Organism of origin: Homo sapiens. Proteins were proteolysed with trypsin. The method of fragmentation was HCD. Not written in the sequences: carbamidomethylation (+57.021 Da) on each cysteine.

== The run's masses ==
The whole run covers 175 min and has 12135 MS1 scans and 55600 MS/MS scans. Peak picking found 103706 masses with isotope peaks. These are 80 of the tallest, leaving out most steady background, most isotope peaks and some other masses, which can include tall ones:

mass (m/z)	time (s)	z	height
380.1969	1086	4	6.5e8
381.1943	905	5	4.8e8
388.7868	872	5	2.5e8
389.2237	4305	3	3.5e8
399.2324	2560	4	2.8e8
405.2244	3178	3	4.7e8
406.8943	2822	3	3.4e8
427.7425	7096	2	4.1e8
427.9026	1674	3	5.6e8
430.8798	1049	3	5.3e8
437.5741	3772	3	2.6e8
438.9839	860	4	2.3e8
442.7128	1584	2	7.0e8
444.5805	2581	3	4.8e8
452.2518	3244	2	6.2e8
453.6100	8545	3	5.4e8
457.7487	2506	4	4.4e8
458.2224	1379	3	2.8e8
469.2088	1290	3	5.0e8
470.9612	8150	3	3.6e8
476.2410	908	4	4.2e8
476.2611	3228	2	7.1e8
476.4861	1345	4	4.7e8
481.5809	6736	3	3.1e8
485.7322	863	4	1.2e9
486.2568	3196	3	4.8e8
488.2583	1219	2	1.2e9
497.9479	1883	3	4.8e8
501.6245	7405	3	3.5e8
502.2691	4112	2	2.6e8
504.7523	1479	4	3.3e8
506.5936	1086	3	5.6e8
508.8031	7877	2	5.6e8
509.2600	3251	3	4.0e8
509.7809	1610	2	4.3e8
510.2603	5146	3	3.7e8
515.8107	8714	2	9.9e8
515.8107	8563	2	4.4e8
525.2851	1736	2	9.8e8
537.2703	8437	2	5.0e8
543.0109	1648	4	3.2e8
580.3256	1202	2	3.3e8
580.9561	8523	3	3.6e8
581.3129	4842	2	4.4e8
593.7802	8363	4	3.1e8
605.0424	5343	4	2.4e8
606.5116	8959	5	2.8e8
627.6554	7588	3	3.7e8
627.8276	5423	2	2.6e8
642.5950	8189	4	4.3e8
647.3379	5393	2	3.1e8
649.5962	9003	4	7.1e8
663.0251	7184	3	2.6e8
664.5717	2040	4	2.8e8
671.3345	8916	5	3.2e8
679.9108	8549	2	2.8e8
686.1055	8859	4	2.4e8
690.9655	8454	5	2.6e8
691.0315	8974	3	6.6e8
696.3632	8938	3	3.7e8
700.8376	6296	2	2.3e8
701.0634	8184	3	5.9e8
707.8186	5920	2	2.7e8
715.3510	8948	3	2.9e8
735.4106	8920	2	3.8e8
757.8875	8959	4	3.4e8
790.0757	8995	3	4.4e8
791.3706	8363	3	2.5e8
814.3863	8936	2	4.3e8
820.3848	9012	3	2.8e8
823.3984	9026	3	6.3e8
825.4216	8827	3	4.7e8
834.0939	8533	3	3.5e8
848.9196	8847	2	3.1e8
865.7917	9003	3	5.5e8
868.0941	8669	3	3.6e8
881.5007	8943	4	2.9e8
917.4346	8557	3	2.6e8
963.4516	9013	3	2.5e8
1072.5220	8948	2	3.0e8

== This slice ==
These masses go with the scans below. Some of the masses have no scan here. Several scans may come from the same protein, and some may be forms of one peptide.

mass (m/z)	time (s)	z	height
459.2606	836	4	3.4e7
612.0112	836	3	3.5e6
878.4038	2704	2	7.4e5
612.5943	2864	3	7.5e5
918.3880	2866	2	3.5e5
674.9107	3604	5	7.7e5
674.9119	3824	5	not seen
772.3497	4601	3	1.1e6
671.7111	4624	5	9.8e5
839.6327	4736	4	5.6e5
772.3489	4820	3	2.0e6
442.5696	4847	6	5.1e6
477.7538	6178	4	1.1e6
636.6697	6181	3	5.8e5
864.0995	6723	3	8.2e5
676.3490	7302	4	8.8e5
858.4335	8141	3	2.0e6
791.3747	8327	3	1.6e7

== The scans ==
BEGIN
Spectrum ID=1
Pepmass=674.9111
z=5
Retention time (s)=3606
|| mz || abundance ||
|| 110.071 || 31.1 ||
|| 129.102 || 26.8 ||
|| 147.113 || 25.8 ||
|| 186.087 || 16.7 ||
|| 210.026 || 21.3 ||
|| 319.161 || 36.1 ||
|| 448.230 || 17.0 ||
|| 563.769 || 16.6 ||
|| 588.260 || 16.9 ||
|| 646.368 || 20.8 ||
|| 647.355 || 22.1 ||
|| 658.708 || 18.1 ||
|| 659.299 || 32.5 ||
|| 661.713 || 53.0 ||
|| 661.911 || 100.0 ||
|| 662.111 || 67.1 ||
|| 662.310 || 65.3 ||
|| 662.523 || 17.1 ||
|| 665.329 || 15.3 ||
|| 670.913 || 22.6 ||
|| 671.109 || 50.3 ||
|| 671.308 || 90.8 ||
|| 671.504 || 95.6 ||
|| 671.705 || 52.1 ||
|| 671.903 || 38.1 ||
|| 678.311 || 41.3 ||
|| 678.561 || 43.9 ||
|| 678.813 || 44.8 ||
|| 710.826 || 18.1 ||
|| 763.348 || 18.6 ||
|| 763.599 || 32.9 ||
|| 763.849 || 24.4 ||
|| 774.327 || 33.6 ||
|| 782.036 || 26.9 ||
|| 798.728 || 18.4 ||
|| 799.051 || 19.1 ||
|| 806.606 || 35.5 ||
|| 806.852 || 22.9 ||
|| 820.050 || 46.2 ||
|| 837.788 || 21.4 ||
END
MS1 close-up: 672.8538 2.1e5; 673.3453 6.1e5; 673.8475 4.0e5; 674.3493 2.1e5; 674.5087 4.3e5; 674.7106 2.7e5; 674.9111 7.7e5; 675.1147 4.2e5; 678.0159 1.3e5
Call: RYTM[Oxidation]SRSLDGAEFSRPASVSENHDAGPDGDK via the M+2 peak, 0.85; or anything else, 0.15
Protein: Band 4.1-like protein 1 (EPB41L1, Q9H4G0)
Fragment annotation:
ion	m/z
imm(H)	110.071
y(1)-H2O+	129.102
y(1)+	147.113
y(3)+	319.161
b(9)++	563.769
y(6)+	588.260
y(7)+	659.299
precursor-CH4SO^5	661.713
precursor-CH4SO^5 isotope	661.911
precursor-CH4SO^5 2nd isotope	662.111
precursor-CH4SO^5 3rd isotope	662.310
precursor-H2O^5	670.913
precursor-NH3^5	671.109
precursor-NH3^5 isotope	671.308
precursor-NH3^5 2nd isotope	671.504
precursor-NH3^5 3rd isotope	671.705
y(8)+	774.327
b(21)+++	782.036
b(22)+++	820.050

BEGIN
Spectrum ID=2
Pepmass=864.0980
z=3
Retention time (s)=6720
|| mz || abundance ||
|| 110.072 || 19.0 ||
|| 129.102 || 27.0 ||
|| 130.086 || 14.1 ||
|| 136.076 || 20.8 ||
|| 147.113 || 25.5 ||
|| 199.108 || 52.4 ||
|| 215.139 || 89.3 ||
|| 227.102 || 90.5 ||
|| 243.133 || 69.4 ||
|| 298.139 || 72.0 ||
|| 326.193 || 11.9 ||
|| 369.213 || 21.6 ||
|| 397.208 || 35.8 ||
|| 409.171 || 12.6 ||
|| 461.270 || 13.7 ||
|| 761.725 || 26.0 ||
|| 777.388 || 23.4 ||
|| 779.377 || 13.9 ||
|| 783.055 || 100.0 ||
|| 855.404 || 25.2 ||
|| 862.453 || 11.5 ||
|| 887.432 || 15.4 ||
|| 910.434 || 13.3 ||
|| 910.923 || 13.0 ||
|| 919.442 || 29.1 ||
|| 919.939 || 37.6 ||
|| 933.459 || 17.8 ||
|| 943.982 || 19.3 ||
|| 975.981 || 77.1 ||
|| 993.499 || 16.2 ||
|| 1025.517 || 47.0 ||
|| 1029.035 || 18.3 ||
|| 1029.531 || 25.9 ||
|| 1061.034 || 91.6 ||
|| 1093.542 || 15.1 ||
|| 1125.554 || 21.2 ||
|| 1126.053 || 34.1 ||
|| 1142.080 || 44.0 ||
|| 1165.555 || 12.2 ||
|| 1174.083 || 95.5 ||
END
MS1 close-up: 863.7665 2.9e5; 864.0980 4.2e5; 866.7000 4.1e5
Call: IEPEAVLQTRVSAM[Oxidation]DNTQENSLK via the M+1 peak, 0.99
Protein: a variant or close relative of Band 4.1-like protein 1 (EPB41L1, Q9H4G0)
Fragment annotation:
ion	m/z
y(1)-H2O+	129.102
y(1)-NH3+	130.086
y(1)+	147.113
int. EP-CO	199.108
a(2)+	215.139
int. EP	227.102
b(2)+	243.133
int. PEA	298.139
int. PEAV	397.208
y(4)+	461.270
y(21)+++	783.055
y(15)++	855.404
y(16)-H2O++	910.434
y(16)-NH3++	910.923
y(16)++	919.442
y(16)++ isotope	919.939
y(8)+	933.459
y(17)-CH4SO++	943.982
y(17)++	975.981
y(18)++	1025.517
y(19)-CH4SO++	1029.035
y(19)-CH4SO++ isotope	1029.531
y(19)++	1061.034
y(20)++	1125.554
y(20)++ isotope	1126.053
y(21)-CH4SO++	1142.080
b(21)++	1165.555
y(21)++	1174.083

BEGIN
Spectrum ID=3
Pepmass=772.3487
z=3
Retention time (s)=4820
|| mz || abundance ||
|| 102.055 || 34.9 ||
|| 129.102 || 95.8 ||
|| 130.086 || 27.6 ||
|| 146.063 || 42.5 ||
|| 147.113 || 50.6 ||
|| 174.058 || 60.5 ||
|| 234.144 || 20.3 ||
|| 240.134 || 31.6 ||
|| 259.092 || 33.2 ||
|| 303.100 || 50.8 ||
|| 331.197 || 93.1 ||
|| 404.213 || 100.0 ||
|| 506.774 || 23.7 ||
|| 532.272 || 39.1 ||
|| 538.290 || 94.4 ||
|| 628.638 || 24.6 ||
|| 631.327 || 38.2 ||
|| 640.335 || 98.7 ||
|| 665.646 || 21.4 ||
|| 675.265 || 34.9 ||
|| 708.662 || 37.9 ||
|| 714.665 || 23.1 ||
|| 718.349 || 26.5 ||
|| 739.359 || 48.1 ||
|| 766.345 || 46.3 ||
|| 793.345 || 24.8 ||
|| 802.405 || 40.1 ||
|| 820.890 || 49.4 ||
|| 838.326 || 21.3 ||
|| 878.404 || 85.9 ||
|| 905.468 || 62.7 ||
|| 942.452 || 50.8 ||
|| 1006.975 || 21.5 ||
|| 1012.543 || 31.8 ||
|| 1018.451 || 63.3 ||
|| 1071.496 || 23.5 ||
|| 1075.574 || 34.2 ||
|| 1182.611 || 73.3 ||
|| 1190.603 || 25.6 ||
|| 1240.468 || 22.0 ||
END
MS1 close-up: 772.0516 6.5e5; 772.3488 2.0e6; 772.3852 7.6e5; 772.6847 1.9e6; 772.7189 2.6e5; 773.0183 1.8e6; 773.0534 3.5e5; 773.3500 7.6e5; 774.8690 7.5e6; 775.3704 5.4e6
Call: [Acetyl]-MEEKDYSEADGLSERTTPSK, 0.99
Protein: Band 4.1-like protein 1 (EPB41L1, Q9H4G0)
Fragment annotation:
ion	m/z
imm(E)	102.055
y(1)-H2O+	129.102
y(1)-NH3+	130.086
a(1)+	146.063
y(1)+	147.113
b(1)+	174.058
y(2)+	234.144
int. EE	259.092
b(2)+	303.100
y(3)+	331.197
y(10)++	538.290
y(17)+++	628.638
y(12)++	631.327
b(5)+	675.265
y(19)+++	714.665
y(14)++	739.359
precursor-H2O+++	766.345
y(15)++	820.890
b(6)+	838.326
y(16)++	878.404
y(8)+	905.468
y(17)++	942.452
y(18)++	1006.975
y(19)++	1071.496
y(10)+	1075.574
y(11)+	1190.603
b(10)+	1240.468

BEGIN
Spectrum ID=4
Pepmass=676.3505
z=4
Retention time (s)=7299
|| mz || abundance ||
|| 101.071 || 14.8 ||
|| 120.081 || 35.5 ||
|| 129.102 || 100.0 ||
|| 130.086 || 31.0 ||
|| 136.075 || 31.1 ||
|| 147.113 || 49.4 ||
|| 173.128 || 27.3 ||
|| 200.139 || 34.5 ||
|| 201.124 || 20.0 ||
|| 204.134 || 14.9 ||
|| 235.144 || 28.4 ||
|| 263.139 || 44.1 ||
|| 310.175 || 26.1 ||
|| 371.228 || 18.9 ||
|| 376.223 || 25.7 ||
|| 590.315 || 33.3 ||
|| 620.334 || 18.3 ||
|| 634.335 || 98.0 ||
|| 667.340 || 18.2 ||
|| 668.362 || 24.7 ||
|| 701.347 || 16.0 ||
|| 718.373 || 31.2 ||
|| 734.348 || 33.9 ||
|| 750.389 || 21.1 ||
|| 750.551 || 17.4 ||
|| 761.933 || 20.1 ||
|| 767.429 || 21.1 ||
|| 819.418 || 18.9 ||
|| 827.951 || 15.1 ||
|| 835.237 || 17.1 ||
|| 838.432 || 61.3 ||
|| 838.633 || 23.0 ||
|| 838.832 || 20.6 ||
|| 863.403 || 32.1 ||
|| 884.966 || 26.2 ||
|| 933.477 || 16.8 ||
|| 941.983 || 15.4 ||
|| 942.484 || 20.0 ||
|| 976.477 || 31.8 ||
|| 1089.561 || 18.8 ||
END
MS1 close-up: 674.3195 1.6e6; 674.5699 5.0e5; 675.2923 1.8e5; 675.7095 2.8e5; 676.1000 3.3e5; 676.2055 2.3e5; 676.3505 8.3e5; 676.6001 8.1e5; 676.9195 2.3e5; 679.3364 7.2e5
Call: KIEPEAVLQTRVSAMDNTQENSLK via the M+1 peak, 0.90
Protein: a variant or close relative of Band 4.1-like protein 1 (EPB41L1, Q9H4G0)
Fragment annotation:
ion	m/z
imm(Q)	101.071
y(1)-H2O+	129.102
y(1)-NH3+	130.086
y(1)+	147.113
b(3)+	371.228
y(5)+	590.315
b(6)+	668.362
y(6)-NH3+	701.347
y(6)+	718.373
b(14)++	761.933
b(7)+	767.429
y(7)+	819.418
b(16)++	884.966
b(17)++	941.983
b(17)++ isotope	942.484

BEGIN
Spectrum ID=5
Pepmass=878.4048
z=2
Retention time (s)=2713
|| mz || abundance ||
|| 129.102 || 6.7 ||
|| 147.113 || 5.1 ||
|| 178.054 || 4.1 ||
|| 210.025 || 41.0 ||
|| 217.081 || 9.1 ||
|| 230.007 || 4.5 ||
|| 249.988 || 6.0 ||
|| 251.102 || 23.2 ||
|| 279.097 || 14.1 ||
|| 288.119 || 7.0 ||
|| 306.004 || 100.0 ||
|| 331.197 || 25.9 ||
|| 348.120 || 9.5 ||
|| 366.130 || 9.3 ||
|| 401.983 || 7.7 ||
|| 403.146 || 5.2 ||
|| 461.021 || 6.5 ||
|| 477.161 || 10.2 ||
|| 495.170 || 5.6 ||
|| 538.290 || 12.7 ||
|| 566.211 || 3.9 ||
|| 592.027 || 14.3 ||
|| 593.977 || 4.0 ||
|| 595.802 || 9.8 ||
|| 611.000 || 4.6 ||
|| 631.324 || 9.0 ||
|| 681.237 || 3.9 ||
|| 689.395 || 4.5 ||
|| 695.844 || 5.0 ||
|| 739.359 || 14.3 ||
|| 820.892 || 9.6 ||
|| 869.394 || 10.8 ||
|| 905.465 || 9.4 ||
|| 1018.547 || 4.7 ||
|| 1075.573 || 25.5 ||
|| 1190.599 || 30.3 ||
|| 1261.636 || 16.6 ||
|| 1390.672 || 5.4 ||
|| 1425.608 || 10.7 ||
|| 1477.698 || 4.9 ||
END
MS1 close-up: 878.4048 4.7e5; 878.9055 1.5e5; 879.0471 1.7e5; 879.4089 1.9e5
Against scan 3, the neutral mass is about 559.23 Da lighter. The peaks in common include scan 3's y(3)+, y(8)+, y(10)+, y(10)++, y(11)+, y(12)++, y(14)++ and y(15)++. Shifted by that mass: scan 3's b(6)+ to 279.097 (b(2)+ here), b(10)+ to 681.237 (b(6)+ here).
Call: DYSEADGLSERTTPSK, 0.99
Protein: Band 4.1-like protein 1 (EPB41L1, Q9H4G0)
Fragment annotation:
ion	m/z
y(1)-H2O+	129.102
y(1)+	147.113
int. SE	217.081
a(2)+	251.102
b(2)+	279.097
int. SEA	288.119
y(3)+	331.197
b(3)-H2O+	348.120
b(3)+	366.130
int. SEAD	403.146
b(4)-H2O+	477.161
b(4)+	495.170
y(10)++	538.290
b(5)+	566.211
y(11)++	595.802
y(12)++	631.324
b(6)+	681.237
y(6)+	689.395
y(13)++	695.844
y(14)++	739.359
y(15)++	820.892
precursor-H2O++	869.394
y(8)+	905.465
y(9)+	1018.547
y(10)+	1075.573
y(11)+	1190.599
y(12)+	1261.636
y(13)+	1390.672
b(13)+	1425.608
y(14)+	1477.698

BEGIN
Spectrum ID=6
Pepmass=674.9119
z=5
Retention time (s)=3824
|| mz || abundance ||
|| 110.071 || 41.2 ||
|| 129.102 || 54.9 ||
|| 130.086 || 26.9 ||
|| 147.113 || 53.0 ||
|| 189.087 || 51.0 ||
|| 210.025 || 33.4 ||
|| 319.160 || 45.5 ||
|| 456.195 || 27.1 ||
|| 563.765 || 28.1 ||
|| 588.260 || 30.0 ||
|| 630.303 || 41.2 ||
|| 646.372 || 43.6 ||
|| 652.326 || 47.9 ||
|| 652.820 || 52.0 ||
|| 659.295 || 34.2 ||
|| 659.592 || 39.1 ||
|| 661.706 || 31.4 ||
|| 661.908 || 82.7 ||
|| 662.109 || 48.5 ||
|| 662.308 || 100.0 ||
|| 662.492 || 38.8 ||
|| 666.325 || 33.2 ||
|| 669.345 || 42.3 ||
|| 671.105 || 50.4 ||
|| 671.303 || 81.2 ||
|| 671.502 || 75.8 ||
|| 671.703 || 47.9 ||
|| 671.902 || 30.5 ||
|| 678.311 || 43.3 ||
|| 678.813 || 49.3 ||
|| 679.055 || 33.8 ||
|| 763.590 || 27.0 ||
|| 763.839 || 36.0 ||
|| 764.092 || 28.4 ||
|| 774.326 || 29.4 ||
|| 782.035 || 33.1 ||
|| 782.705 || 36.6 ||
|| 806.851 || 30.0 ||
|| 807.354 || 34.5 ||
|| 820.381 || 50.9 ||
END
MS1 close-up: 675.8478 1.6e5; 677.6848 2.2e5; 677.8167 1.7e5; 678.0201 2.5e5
Call: RYTM[Oxidation]SRSLDGAEFSRPASVSENHDAGPDGDK via the M+2 peak, 0.85; or anything else, 0.15
Protein: Band 4.1-like protein 1 (EPB41L1, Q9H4G0)
Fragment annotation:
ion	m/z
imm(H)	110.071
y(1)-H2O+	129.102
y(1)-NH3+	130.086
y(1)+	147.113
y(3)+	319.160
y(9)++	456.195
b(9)++	563.765
y(6)+	588.260
y(7)+	659.295
precursor-CH4SO^5	661.706
precursor-CH4SO^5 isotope	661.908
precursor-CH4SO^5 2nd isotope	662.109
precursor-CH4SO^5 3rd isotope	662.308
precursor-NH3^5	671.105
precursor-NH3^5 isotope	671.303
precursor-NH3^5 2nd isotope	671.502
precursor-NH3^5 3rd isotope	671.703
y(8)+	774.326
b(21)+++	782.035

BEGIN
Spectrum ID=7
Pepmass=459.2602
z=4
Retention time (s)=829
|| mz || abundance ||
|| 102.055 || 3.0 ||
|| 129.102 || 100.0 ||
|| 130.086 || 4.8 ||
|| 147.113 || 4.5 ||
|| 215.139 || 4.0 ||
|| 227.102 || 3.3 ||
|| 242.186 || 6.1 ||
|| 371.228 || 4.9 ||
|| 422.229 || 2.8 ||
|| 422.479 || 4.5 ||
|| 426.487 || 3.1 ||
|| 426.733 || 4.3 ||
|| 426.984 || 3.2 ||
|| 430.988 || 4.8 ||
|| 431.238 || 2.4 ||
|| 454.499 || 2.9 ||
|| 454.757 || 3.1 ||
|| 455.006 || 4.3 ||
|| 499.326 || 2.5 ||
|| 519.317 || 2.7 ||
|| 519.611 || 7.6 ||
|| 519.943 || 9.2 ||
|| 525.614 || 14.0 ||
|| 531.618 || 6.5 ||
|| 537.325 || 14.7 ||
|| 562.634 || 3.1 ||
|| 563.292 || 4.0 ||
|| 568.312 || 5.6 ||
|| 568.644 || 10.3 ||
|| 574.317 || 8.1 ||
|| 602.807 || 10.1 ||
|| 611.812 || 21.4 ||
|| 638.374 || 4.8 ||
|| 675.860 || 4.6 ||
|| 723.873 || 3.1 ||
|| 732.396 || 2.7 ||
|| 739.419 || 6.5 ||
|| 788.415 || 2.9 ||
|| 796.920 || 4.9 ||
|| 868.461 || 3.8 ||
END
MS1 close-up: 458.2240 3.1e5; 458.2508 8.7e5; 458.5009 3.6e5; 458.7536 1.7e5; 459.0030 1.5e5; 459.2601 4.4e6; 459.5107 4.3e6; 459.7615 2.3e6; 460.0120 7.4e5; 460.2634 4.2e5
Call: IKELKPEQETTPRHK, 0.99
Protein: Band 4.1-like protein 1 (EPB41L1, Q9H4G0)
Fragment annotation:
ion	m/z
imm(E)	102.055
y(1)-H2O+	129.102
y(1)-NH3+	130.086
y(1)+	147.113
b(2)+	242.186
b(3)+	371.228
y(14)++++	430.988
y(14)++++ isotope	431.238
precursor-H2O++++	454.757
precursor-NH3++++	455.006
int. KELK	499.326
y(4)-H2O+	519.317
y(13)+++	531.618
y(4)+	537.325
y(9)++	563.292
y(14)+++	574.317
y(10)-H2O++	602.807
y(10)++	611.812
y(5)+	638.374
y(11)++	675.860
y(12)++	732.396
y(6)+	739.419
y(13)-NH3++	788.415
y(13)++	796.920
y(7)+	868.461

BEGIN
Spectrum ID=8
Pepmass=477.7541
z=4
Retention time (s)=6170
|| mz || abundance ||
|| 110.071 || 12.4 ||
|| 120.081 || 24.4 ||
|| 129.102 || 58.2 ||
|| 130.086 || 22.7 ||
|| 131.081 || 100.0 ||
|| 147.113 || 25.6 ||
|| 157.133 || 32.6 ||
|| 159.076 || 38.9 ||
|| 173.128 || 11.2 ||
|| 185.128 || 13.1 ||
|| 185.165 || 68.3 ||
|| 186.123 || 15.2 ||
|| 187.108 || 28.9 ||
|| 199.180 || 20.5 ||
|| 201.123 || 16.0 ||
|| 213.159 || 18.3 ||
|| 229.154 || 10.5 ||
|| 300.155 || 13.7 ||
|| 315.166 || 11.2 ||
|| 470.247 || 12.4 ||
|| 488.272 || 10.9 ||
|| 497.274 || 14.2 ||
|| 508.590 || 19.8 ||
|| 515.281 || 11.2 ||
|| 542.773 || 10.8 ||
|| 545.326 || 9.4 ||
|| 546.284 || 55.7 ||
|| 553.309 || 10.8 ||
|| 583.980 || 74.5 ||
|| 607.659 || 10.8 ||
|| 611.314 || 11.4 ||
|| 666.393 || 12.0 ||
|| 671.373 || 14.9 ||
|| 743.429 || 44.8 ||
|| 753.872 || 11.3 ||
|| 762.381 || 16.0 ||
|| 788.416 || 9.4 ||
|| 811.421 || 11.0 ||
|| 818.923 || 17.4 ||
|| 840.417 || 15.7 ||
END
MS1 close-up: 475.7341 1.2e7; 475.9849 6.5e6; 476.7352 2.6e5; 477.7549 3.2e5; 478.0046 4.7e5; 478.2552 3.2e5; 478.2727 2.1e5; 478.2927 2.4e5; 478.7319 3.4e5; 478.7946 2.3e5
Call: SALIDRPAPFFERSSSK, 0.99
Protein: Band 4.1-like protein 1 (EPB41L1, Q9H4G0)
Fragment annotation:
ion	m/z
imm(F)	120.081
y(1)-H2O+	129.102
y(1)-NH3+	130.086
a(2)+	131.081
y(1)+	147.113
int. AL-CO	157.133
b(2)+	159.076
int. AL	185.128
y(12)+++	470.247
y(13)+++	508.590
y(9)++	542.773
y(14)+++	546.284
y(15)+++	583.980
y(16)+++	607.659
y(13)-NH3++	753.872
y(13)++	762.381
y(14)++	818.923
y(7)+	840.417

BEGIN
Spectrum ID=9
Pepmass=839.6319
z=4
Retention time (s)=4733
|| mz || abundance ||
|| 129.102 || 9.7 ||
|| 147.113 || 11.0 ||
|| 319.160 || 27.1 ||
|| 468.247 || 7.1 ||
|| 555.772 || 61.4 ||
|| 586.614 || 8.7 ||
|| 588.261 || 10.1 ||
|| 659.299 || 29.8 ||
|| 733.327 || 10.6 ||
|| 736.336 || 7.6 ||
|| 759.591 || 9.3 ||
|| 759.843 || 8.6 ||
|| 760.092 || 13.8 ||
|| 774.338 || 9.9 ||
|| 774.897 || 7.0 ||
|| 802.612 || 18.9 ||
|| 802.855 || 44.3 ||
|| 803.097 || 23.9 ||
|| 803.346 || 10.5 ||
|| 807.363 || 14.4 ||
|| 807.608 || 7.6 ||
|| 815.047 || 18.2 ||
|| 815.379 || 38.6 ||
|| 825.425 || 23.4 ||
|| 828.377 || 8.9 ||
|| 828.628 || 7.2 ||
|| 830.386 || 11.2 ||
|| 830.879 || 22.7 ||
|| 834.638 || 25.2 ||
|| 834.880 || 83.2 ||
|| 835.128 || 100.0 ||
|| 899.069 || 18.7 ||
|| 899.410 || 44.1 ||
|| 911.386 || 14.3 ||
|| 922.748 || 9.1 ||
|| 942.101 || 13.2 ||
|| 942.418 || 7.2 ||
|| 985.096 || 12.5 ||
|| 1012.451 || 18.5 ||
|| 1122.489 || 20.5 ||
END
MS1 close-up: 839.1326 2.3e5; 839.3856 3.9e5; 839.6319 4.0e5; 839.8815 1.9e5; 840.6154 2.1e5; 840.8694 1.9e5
Call: RYTMSRSLDGAEFSRPASVSEN[Deamidated]HDAGPDGDK via the M+2 peak, 0.90
Protein: Band 4.1-like protein 1 (EPB41L1, Q9H4G0)
Fragment annotation:
ion	m/z
y(1)-H2O+	129.102
y(1)+	147.113
y(3)+	319.160
b(9)++	555.772
b(15)+++	586.614
y(6)+	588.261
y(7)+	659.299
b(22)+++	815.047
b(22)+++ isotope	815.379
precursor-H2O++++	834.638
precursor-NH3++++	834.880
precursor-NH3++++ isotope	835.128
b(24)+++	899.069
b(24)+++ isotope	899.410
y(9)+	911.386
b(25)+++	922.748
b(28)+++	1012.451
y(22)++	1122.489

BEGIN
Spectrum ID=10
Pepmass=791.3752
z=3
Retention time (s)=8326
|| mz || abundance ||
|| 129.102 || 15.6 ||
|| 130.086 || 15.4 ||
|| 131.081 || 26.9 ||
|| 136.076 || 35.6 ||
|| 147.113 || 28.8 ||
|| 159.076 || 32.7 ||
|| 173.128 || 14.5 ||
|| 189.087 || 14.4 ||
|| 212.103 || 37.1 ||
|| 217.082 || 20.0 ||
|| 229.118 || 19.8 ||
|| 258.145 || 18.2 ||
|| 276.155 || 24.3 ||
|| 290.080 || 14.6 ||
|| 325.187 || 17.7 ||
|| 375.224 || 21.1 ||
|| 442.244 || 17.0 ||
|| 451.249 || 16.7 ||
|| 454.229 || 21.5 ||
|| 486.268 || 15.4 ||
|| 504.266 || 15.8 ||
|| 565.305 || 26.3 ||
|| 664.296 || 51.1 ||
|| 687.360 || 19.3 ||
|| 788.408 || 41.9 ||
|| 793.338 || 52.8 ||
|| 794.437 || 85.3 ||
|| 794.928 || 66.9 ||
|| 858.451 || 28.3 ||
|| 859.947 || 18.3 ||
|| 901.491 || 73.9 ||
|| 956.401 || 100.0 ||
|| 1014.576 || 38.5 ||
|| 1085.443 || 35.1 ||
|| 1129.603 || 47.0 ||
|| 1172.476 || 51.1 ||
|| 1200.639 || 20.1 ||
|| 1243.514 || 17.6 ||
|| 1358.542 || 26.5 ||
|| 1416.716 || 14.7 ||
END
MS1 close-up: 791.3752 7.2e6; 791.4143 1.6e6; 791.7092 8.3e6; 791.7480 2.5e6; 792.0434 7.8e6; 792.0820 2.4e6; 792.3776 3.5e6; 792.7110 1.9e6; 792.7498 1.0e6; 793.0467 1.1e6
Call: SAICRVTLLDASEYECEVEK, 0.99
Protein: Band 4.1-like protein 1 (EPB41L1, Q9H4G0)
Fragment annotation:
ion	m/z
y(1)-H2O+	129.102
y(1)-NH3+	130.086
a(2)+	131.081
imm(Y)	136.076
y(1)+	147.113
b(2)+	159.076
int. SE-CO	189.087
int. SE	217.082
int. LD	229.118
y(2)-H2O+	258.145
y(2)+	276.155
int. EC	290.080
y(3)+	375.224
b(8)-H2O++	442.244
b(8)++	451.249
y(4)+	504.266
b(10)++	565.305
y(5)+	664.296
b(6)+	687.360
b(7)+	788.408
y(6)+	793.338
b(8)+	901.491
y(7)+	956.401
b(9)+	1014.576
y(8)+	1085.443
b(10)+	1129.603
y(9)+	1172.476
b(11)+	1200.639
y(10)+	1243.514
y(11)+	1358.542
b(13)+	1416.716

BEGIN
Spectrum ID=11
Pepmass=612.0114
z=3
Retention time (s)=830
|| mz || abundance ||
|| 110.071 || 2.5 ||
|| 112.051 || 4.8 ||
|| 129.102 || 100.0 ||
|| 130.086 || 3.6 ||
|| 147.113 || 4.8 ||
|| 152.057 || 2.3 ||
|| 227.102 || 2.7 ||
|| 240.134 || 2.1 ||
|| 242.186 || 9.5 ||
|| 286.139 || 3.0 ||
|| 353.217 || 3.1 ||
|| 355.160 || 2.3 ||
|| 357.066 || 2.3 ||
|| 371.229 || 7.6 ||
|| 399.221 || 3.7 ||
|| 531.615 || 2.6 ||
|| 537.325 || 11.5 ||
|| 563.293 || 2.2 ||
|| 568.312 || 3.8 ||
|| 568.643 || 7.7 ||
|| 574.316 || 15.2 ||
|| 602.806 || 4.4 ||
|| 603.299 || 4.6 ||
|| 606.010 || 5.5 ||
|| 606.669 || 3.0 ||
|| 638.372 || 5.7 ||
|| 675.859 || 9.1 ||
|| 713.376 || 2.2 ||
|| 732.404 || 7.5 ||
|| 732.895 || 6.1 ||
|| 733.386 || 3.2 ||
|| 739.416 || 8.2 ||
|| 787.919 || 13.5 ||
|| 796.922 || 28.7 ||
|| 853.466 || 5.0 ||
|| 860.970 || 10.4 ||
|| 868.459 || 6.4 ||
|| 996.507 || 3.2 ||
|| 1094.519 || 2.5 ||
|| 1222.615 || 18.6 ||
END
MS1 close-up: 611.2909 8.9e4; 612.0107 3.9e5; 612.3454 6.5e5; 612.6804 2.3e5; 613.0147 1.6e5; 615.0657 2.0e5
Same neutral mass as scan 7, in a different charge state and at about the same time. Recurring here: scan 7's y(5)+, y(6)+, y(7)+, y(11)++, y(12)++, y(13)++, y(13)+++ and y(14)+++.
Call: IKELKPEQETTPRHK, 0.99
Protein: Band 4.1-like protein 1 (EPB41L1, Q9H4G0)
Fragment annotation:
ion	m/z
imm(H)	110.071
y(1)-H2O+	129.102
y(1)-NH3+	130.086
y(1)+	147.113
int. PE	227.102
b(2)+	242.186
b(3)-H2O+	353.217
int. PEQ	355.160
b(3)+	371.229
y(13)+++	531.615
y(4)+	537.325
y(14)+++	574.316
y(10)-H2O++	602.806
y(10)-NH3++	603.299
precursor-H2O+++	606.010
y(5)+	638.372
y(11)++	675.859
y(12)++	732.404
y(6)+	739.416
y(13)-H2O++	787.919
y(13)++	796.922
y(14)++	860.970
y(7)+	868.459
y(10)+	1222.615

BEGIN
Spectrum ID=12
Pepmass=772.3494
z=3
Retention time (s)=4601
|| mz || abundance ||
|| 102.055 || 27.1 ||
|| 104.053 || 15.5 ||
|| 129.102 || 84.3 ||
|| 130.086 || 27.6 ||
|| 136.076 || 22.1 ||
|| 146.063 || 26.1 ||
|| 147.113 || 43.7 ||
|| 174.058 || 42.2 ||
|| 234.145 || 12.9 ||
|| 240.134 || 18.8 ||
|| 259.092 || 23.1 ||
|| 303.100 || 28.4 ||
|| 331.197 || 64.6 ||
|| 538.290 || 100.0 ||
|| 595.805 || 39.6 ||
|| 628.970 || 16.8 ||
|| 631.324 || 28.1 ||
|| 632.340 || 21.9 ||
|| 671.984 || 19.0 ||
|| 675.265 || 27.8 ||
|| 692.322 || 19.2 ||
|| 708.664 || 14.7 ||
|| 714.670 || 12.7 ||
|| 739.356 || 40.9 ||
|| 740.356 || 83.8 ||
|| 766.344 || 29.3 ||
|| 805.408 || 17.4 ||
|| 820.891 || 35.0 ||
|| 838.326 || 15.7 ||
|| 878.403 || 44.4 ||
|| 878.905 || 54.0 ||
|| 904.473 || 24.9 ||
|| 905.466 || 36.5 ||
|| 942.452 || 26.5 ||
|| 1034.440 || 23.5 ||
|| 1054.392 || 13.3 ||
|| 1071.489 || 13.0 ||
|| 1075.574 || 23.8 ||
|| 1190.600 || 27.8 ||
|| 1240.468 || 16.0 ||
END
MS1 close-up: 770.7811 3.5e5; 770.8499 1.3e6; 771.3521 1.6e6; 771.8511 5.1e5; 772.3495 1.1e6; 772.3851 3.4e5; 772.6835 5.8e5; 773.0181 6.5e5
The same precursor as scan 3, but 4 min earlier. The peaks in common include that scan's y(11)+, y(12)++, y(14)++, y(15)++, y(16)++, y(17)++, y(19)++ and y(19)+++.
Call: [Acetyl]-MEEKDYSEADGLSERTTPSK, 0.99
Protein: Band 4.1-like protein 1 (EPB41L1, Q9H4G0)
Fragment annotation:
ion	m/z
imm(E)	102.055
imm(M)	104.053
y(1)-H2O+	129.102
y(1)-NH3+	130.086
imm(Y)	136.076
a(1)+	146.063
y(1)+	147.113
b(1)+	174.058
y(2)+	234.145
int. EE	259.092
b(2)+	303.100
y(3)+	331.197
y(10)++	538.290
y(11)++	595.805
y(12)++	631.324
b(5)+	675.265
y(19)+++	714.670
y(14)++	739.356
precursor-H2O+++	766.344
y(15)++	820.891
b(6)+	838.326
y(16)++	878.403
y(16)++ isotope	878.905
y(8)+	905.466
y(17)++	942.452
y(19)++	1071.489
y(10)+	1075.574
y(11)+	1190.600
b(10)+	1240.468

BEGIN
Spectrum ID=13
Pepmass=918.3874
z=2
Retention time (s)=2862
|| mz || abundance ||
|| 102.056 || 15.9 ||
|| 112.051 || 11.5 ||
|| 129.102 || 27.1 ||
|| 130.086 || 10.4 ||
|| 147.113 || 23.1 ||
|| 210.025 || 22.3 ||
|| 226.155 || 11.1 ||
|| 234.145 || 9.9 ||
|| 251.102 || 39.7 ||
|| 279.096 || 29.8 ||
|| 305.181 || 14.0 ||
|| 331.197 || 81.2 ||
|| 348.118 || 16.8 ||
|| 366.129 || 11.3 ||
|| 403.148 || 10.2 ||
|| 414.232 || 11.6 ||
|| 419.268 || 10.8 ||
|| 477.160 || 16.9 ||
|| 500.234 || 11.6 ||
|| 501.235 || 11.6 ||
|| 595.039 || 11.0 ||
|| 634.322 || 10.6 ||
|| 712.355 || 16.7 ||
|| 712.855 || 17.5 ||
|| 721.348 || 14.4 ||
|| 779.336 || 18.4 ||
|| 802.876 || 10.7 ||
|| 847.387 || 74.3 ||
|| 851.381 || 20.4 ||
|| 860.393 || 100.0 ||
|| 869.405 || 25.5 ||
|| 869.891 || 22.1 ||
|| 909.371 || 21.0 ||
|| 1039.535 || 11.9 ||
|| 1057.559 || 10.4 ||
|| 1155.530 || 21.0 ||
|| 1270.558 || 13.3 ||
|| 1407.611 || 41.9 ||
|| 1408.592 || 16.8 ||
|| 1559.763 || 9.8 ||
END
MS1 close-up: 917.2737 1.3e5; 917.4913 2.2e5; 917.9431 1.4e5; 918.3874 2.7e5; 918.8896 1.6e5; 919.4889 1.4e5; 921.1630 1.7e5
Against scan 5, this peptide measures about 79.97 Da heavier. Shared peaks include scan 5's b(2)+, b(3)+, y(1)+ and y(3)+. Shifted by that mass, divided by the ion's charge: scan 5's y(10)+ to 1155.530, y(11)+ to 1270.558, y(14)++ to 779.336.
Call: DYSEADGLSERTT[Phospho]PSK, 0.75; or DYSEADGLS[Phospho]ERTTPSK, 0.15; or DYSEADGLSERT[Phospho]TPSK, 0.05
The site of the modification is ambiguous.
Protein: Band 4.1-like protein 1 (EPB41L1, Q9H4G0)
Fragment annotation under the best match:
ion	m/z
imm(E)	102.056
y(1)-H2O+	129.102
y(1)-NH3+	130.086
y(1)+	147.113
y(2)+	234.145
a(2)+	251.102
b(2)+	279.096
y(3)+	331.197
b(3)-H2O+	348.118
b(3)+	366.129
int. SEAD	403.148
y(4)-H3PO4+	414.232
b(4)-H2O+	477.160
y(14)++	779.336
precursor-H3PO4++	869.405
precursor-H2O++	909.371
y(10)-H3PO4+	1057.559
y(10)+	1155.530
y(11)+	1270.558
b(13)-H3PO4+	1407.611

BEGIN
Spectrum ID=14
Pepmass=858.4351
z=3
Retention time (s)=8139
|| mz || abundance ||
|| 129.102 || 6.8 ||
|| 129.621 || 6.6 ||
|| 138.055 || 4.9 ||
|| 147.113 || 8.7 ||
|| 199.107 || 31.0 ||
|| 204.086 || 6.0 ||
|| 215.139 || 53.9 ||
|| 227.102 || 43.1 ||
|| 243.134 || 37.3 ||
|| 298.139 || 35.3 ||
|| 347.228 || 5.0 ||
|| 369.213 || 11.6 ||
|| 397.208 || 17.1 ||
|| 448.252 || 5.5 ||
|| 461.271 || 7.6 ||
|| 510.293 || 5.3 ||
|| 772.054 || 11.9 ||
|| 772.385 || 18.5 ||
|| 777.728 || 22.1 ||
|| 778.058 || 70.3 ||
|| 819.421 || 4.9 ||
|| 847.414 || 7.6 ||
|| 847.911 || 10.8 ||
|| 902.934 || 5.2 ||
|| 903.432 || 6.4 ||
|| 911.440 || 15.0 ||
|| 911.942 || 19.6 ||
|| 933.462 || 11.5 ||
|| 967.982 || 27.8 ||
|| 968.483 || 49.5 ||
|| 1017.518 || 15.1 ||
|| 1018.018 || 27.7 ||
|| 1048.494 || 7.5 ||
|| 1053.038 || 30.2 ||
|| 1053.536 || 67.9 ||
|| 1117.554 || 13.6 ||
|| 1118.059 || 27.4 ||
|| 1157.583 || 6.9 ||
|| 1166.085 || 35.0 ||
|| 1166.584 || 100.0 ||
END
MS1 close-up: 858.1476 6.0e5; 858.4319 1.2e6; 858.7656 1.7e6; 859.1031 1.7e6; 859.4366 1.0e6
Call: IEPEAVLQTRVSAMDNTQENSLK, 0.99
Protein: a variant or close relative of Band 4.1-like protein 1 (EPB41L1, Q9H4G0)
Fragment annotation:
ion	m/z
y(1)-H2O+	129.102
y(1)+	147.113
a(2)+	215.139
b(2)+	243.134
int. PEA	298.139
y(3)+	347.228
int. PEAV	397.208
y(4)+	461.271
int. PEAVL	510.293
y(21)+++	777.728
y(7)+	819.421
y(15)++	847.414
y(15)++ isotope	847.911
y(16)-NH3++	902.934
y(16)-NH3++ isotope	903.432
y(16)++	911.440
y(16)++ isotope	911.942
y(8)+	933.462
y(17)++	967.982
y(17)++ isotope	968.483
y(18)++	1017.518
y(18)++ isotope	1018.018
y(9)+	1048.494
y(19)++	1053.038
y(19)++ isotope	1053.536
y(20)++	1117.554
y(20)++ isotope	1118.059
y(21)++	1166.085

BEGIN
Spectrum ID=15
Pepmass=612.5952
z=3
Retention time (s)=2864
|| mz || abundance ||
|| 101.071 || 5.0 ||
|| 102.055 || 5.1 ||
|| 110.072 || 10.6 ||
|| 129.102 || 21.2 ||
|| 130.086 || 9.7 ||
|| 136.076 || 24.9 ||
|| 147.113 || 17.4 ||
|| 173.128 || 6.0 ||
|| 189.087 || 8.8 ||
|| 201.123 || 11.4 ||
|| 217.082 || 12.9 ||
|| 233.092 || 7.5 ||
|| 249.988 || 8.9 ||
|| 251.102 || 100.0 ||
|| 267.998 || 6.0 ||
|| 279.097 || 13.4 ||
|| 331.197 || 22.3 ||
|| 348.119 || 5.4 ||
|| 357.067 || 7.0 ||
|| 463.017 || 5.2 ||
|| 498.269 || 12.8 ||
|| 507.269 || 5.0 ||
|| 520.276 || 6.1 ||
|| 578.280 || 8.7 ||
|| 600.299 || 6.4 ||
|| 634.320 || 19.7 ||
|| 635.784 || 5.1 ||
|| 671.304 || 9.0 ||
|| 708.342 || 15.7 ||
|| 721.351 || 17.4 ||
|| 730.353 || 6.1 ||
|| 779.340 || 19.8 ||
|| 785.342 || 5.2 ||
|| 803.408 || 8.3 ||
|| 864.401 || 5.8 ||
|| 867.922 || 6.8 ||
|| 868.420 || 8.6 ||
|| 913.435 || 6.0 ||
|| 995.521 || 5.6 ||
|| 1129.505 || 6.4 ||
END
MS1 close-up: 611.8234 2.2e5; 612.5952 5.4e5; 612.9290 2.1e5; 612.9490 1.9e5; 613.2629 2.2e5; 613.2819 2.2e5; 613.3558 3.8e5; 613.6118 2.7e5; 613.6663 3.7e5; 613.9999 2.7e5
Compared with scan 5, the neutral mass is about 79.97 Da heavier. Shared peaks include scan 5's b(2)+, y(1)+ and y(3)+. Shifted by that mass, divided by the ion's charge: that scan's y(11)++ to 635.784, y(12)++ to 671.304, y(14)++ to 779.340.
Call: DYSEADGLSERTT[Phospho]PSK, 0.55; or DYSEADGLS[Phospho]ERTTPSK, 0.20; or DYSEADGLSERT[Phospho]TPSK, 0.10
The site of the modification is ambiguous.
Protein: Band 4.1-like protein 1 (EPB41L1, Q9H4G0)
Fragment annotation under the best match:
ion	m/z
imm(E)	102.055
y(1)-H2O+	129.102
y(1)-NH3+	130.086
imm(Y)	136.076
y(1)+	147.113
int. LS-CO	173.128
int. SE-CO	189.087
int. LS	201.123
int. SE	217.082
a(2)+	251.102
b(2)+	279.097
y(3)+	331.197
b(3)-H2O+	348.119
y(11)++	635.784
y(12)++	671.304
y(14)-H3PO4++	730.353
y(14)++	779.340

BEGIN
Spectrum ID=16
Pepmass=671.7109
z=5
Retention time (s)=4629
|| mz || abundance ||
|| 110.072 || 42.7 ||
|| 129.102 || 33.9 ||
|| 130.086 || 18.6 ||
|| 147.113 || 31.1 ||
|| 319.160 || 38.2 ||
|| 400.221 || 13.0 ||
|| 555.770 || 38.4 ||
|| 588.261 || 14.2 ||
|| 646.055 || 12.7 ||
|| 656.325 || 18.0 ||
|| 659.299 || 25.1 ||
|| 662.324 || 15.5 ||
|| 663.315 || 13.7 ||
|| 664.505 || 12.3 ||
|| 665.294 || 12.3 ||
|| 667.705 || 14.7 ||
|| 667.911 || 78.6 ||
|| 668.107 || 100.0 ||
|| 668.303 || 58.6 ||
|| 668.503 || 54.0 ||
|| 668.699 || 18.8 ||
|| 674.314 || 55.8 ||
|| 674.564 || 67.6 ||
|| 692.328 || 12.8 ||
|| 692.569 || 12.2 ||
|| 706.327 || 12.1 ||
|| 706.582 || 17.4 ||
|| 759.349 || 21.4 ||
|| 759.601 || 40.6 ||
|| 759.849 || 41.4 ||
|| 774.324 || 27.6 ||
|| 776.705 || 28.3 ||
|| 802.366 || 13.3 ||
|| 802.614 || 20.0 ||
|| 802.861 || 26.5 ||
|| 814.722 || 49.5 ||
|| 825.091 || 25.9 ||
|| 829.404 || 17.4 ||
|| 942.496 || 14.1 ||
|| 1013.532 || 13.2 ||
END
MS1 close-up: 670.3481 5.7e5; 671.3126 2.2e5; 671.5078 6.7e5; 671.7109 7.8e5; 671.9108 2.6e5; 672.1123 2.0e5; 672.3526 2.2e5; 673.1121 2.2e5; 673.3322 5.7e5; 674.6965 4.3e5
Call: RYTMSRSLDGAEFSRPASVSENHDAGPDGDK via the M+2 peak, 0.85; or anything else, 0.15
Protein: Band 4.1-like protein 1 (EPB41L1, Q9H4G0)
Fragment annotation:
ion	m/z
imm(H)	110.072
y(1)-H2O+	129.102
y(1)-NH3+	130.086
y(1)+	147.113
y(3)+	319.160
b(9)++	555.770
y(6)+	588.261
y(7)+	659.299
precursor-H2O^5	667.705
precursor-NH3^5	667.911
precursor-NH3^5 isotope	668.107
precursor-NH3^5 2nd isotope	668.303
precursor-NH3^5 3rd isotope	668.503
y(8)+	774.324
b(21)+++	776.705
b(22)+++	814.722

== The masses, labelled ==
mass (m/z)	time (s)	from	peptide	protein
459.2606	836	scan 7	IKELKPEQETTPRHK	EPB41L1
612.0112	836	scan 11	IKELKPEQETTPRHK	EPB41L1
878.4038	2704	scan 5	DYSEADGLSERTTPSK	EPB41L1
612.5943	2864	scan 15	DYSEADGLSERTT[Phospho]PSK (site uncertain)	EPB41L1
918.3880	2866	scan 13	DYSEADGLSERTT[Phospho]PSK (site uncertain)	EPB41L1
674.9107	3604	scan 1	RYTM[Oxidation]SRSLDGAEFSRPASVSENHDAGPDGDK via the M+2 peak	EPB41L1
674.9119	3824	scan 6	RYTM[Oxidation]SRSLDGAEFSRPASVSENHDAGPDGDK via the M+2 peak	EPB41L1
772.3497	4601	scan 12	[Acetyl]-MEEKDYSEADGLSERTTPSK	EPB41L1
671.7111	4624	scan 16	RYTMSRSLDGAEFSRPASVSENHDAGPDGDK via the M+2 peak	EPB41L1
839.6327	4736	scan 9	RYTMSRSLDGAEFSRPASVSEN[Deamidated]HDAGPDGDK via the M+2 peak	EPB41L1
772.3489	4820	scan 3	[Acetyl]-MEEKDYSEADGLSERTTPSK	EPB41L1
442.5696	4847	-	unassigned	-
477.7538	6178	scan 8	SALIDRPAPFFERSSSK	EPB41L1
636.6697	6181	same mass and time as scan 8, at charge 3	SALIDRPAPFFERSSSK	EPB41L1
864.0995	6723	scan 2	IEPEAVLQTRVSAM[Oxidation]DNTQENSLK via the M+1 peak	a variant or close relative of EPB41L1
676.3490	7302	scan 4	KIEPEAVLQTRVSAMDNTQENSLK via the M+1 peak	a variant or close relative of EPB41L1
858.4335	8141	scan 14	IEPEAVLQTRVSAMDNTQENSLK	a variant or close relative of EPB41L1
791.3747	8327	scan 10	SAICRVTLLDASEYECEVEK	EPB41L1

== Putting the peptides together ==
- Scans 1, 2, 3, 4, 5, 6, 7, 8, 9, 10, 11, 12, 13, 14, 15 and 16: 8 peptides of Band 4.1-like protein 1 (EPB41L1, Q9H4G0) or of its close relatives.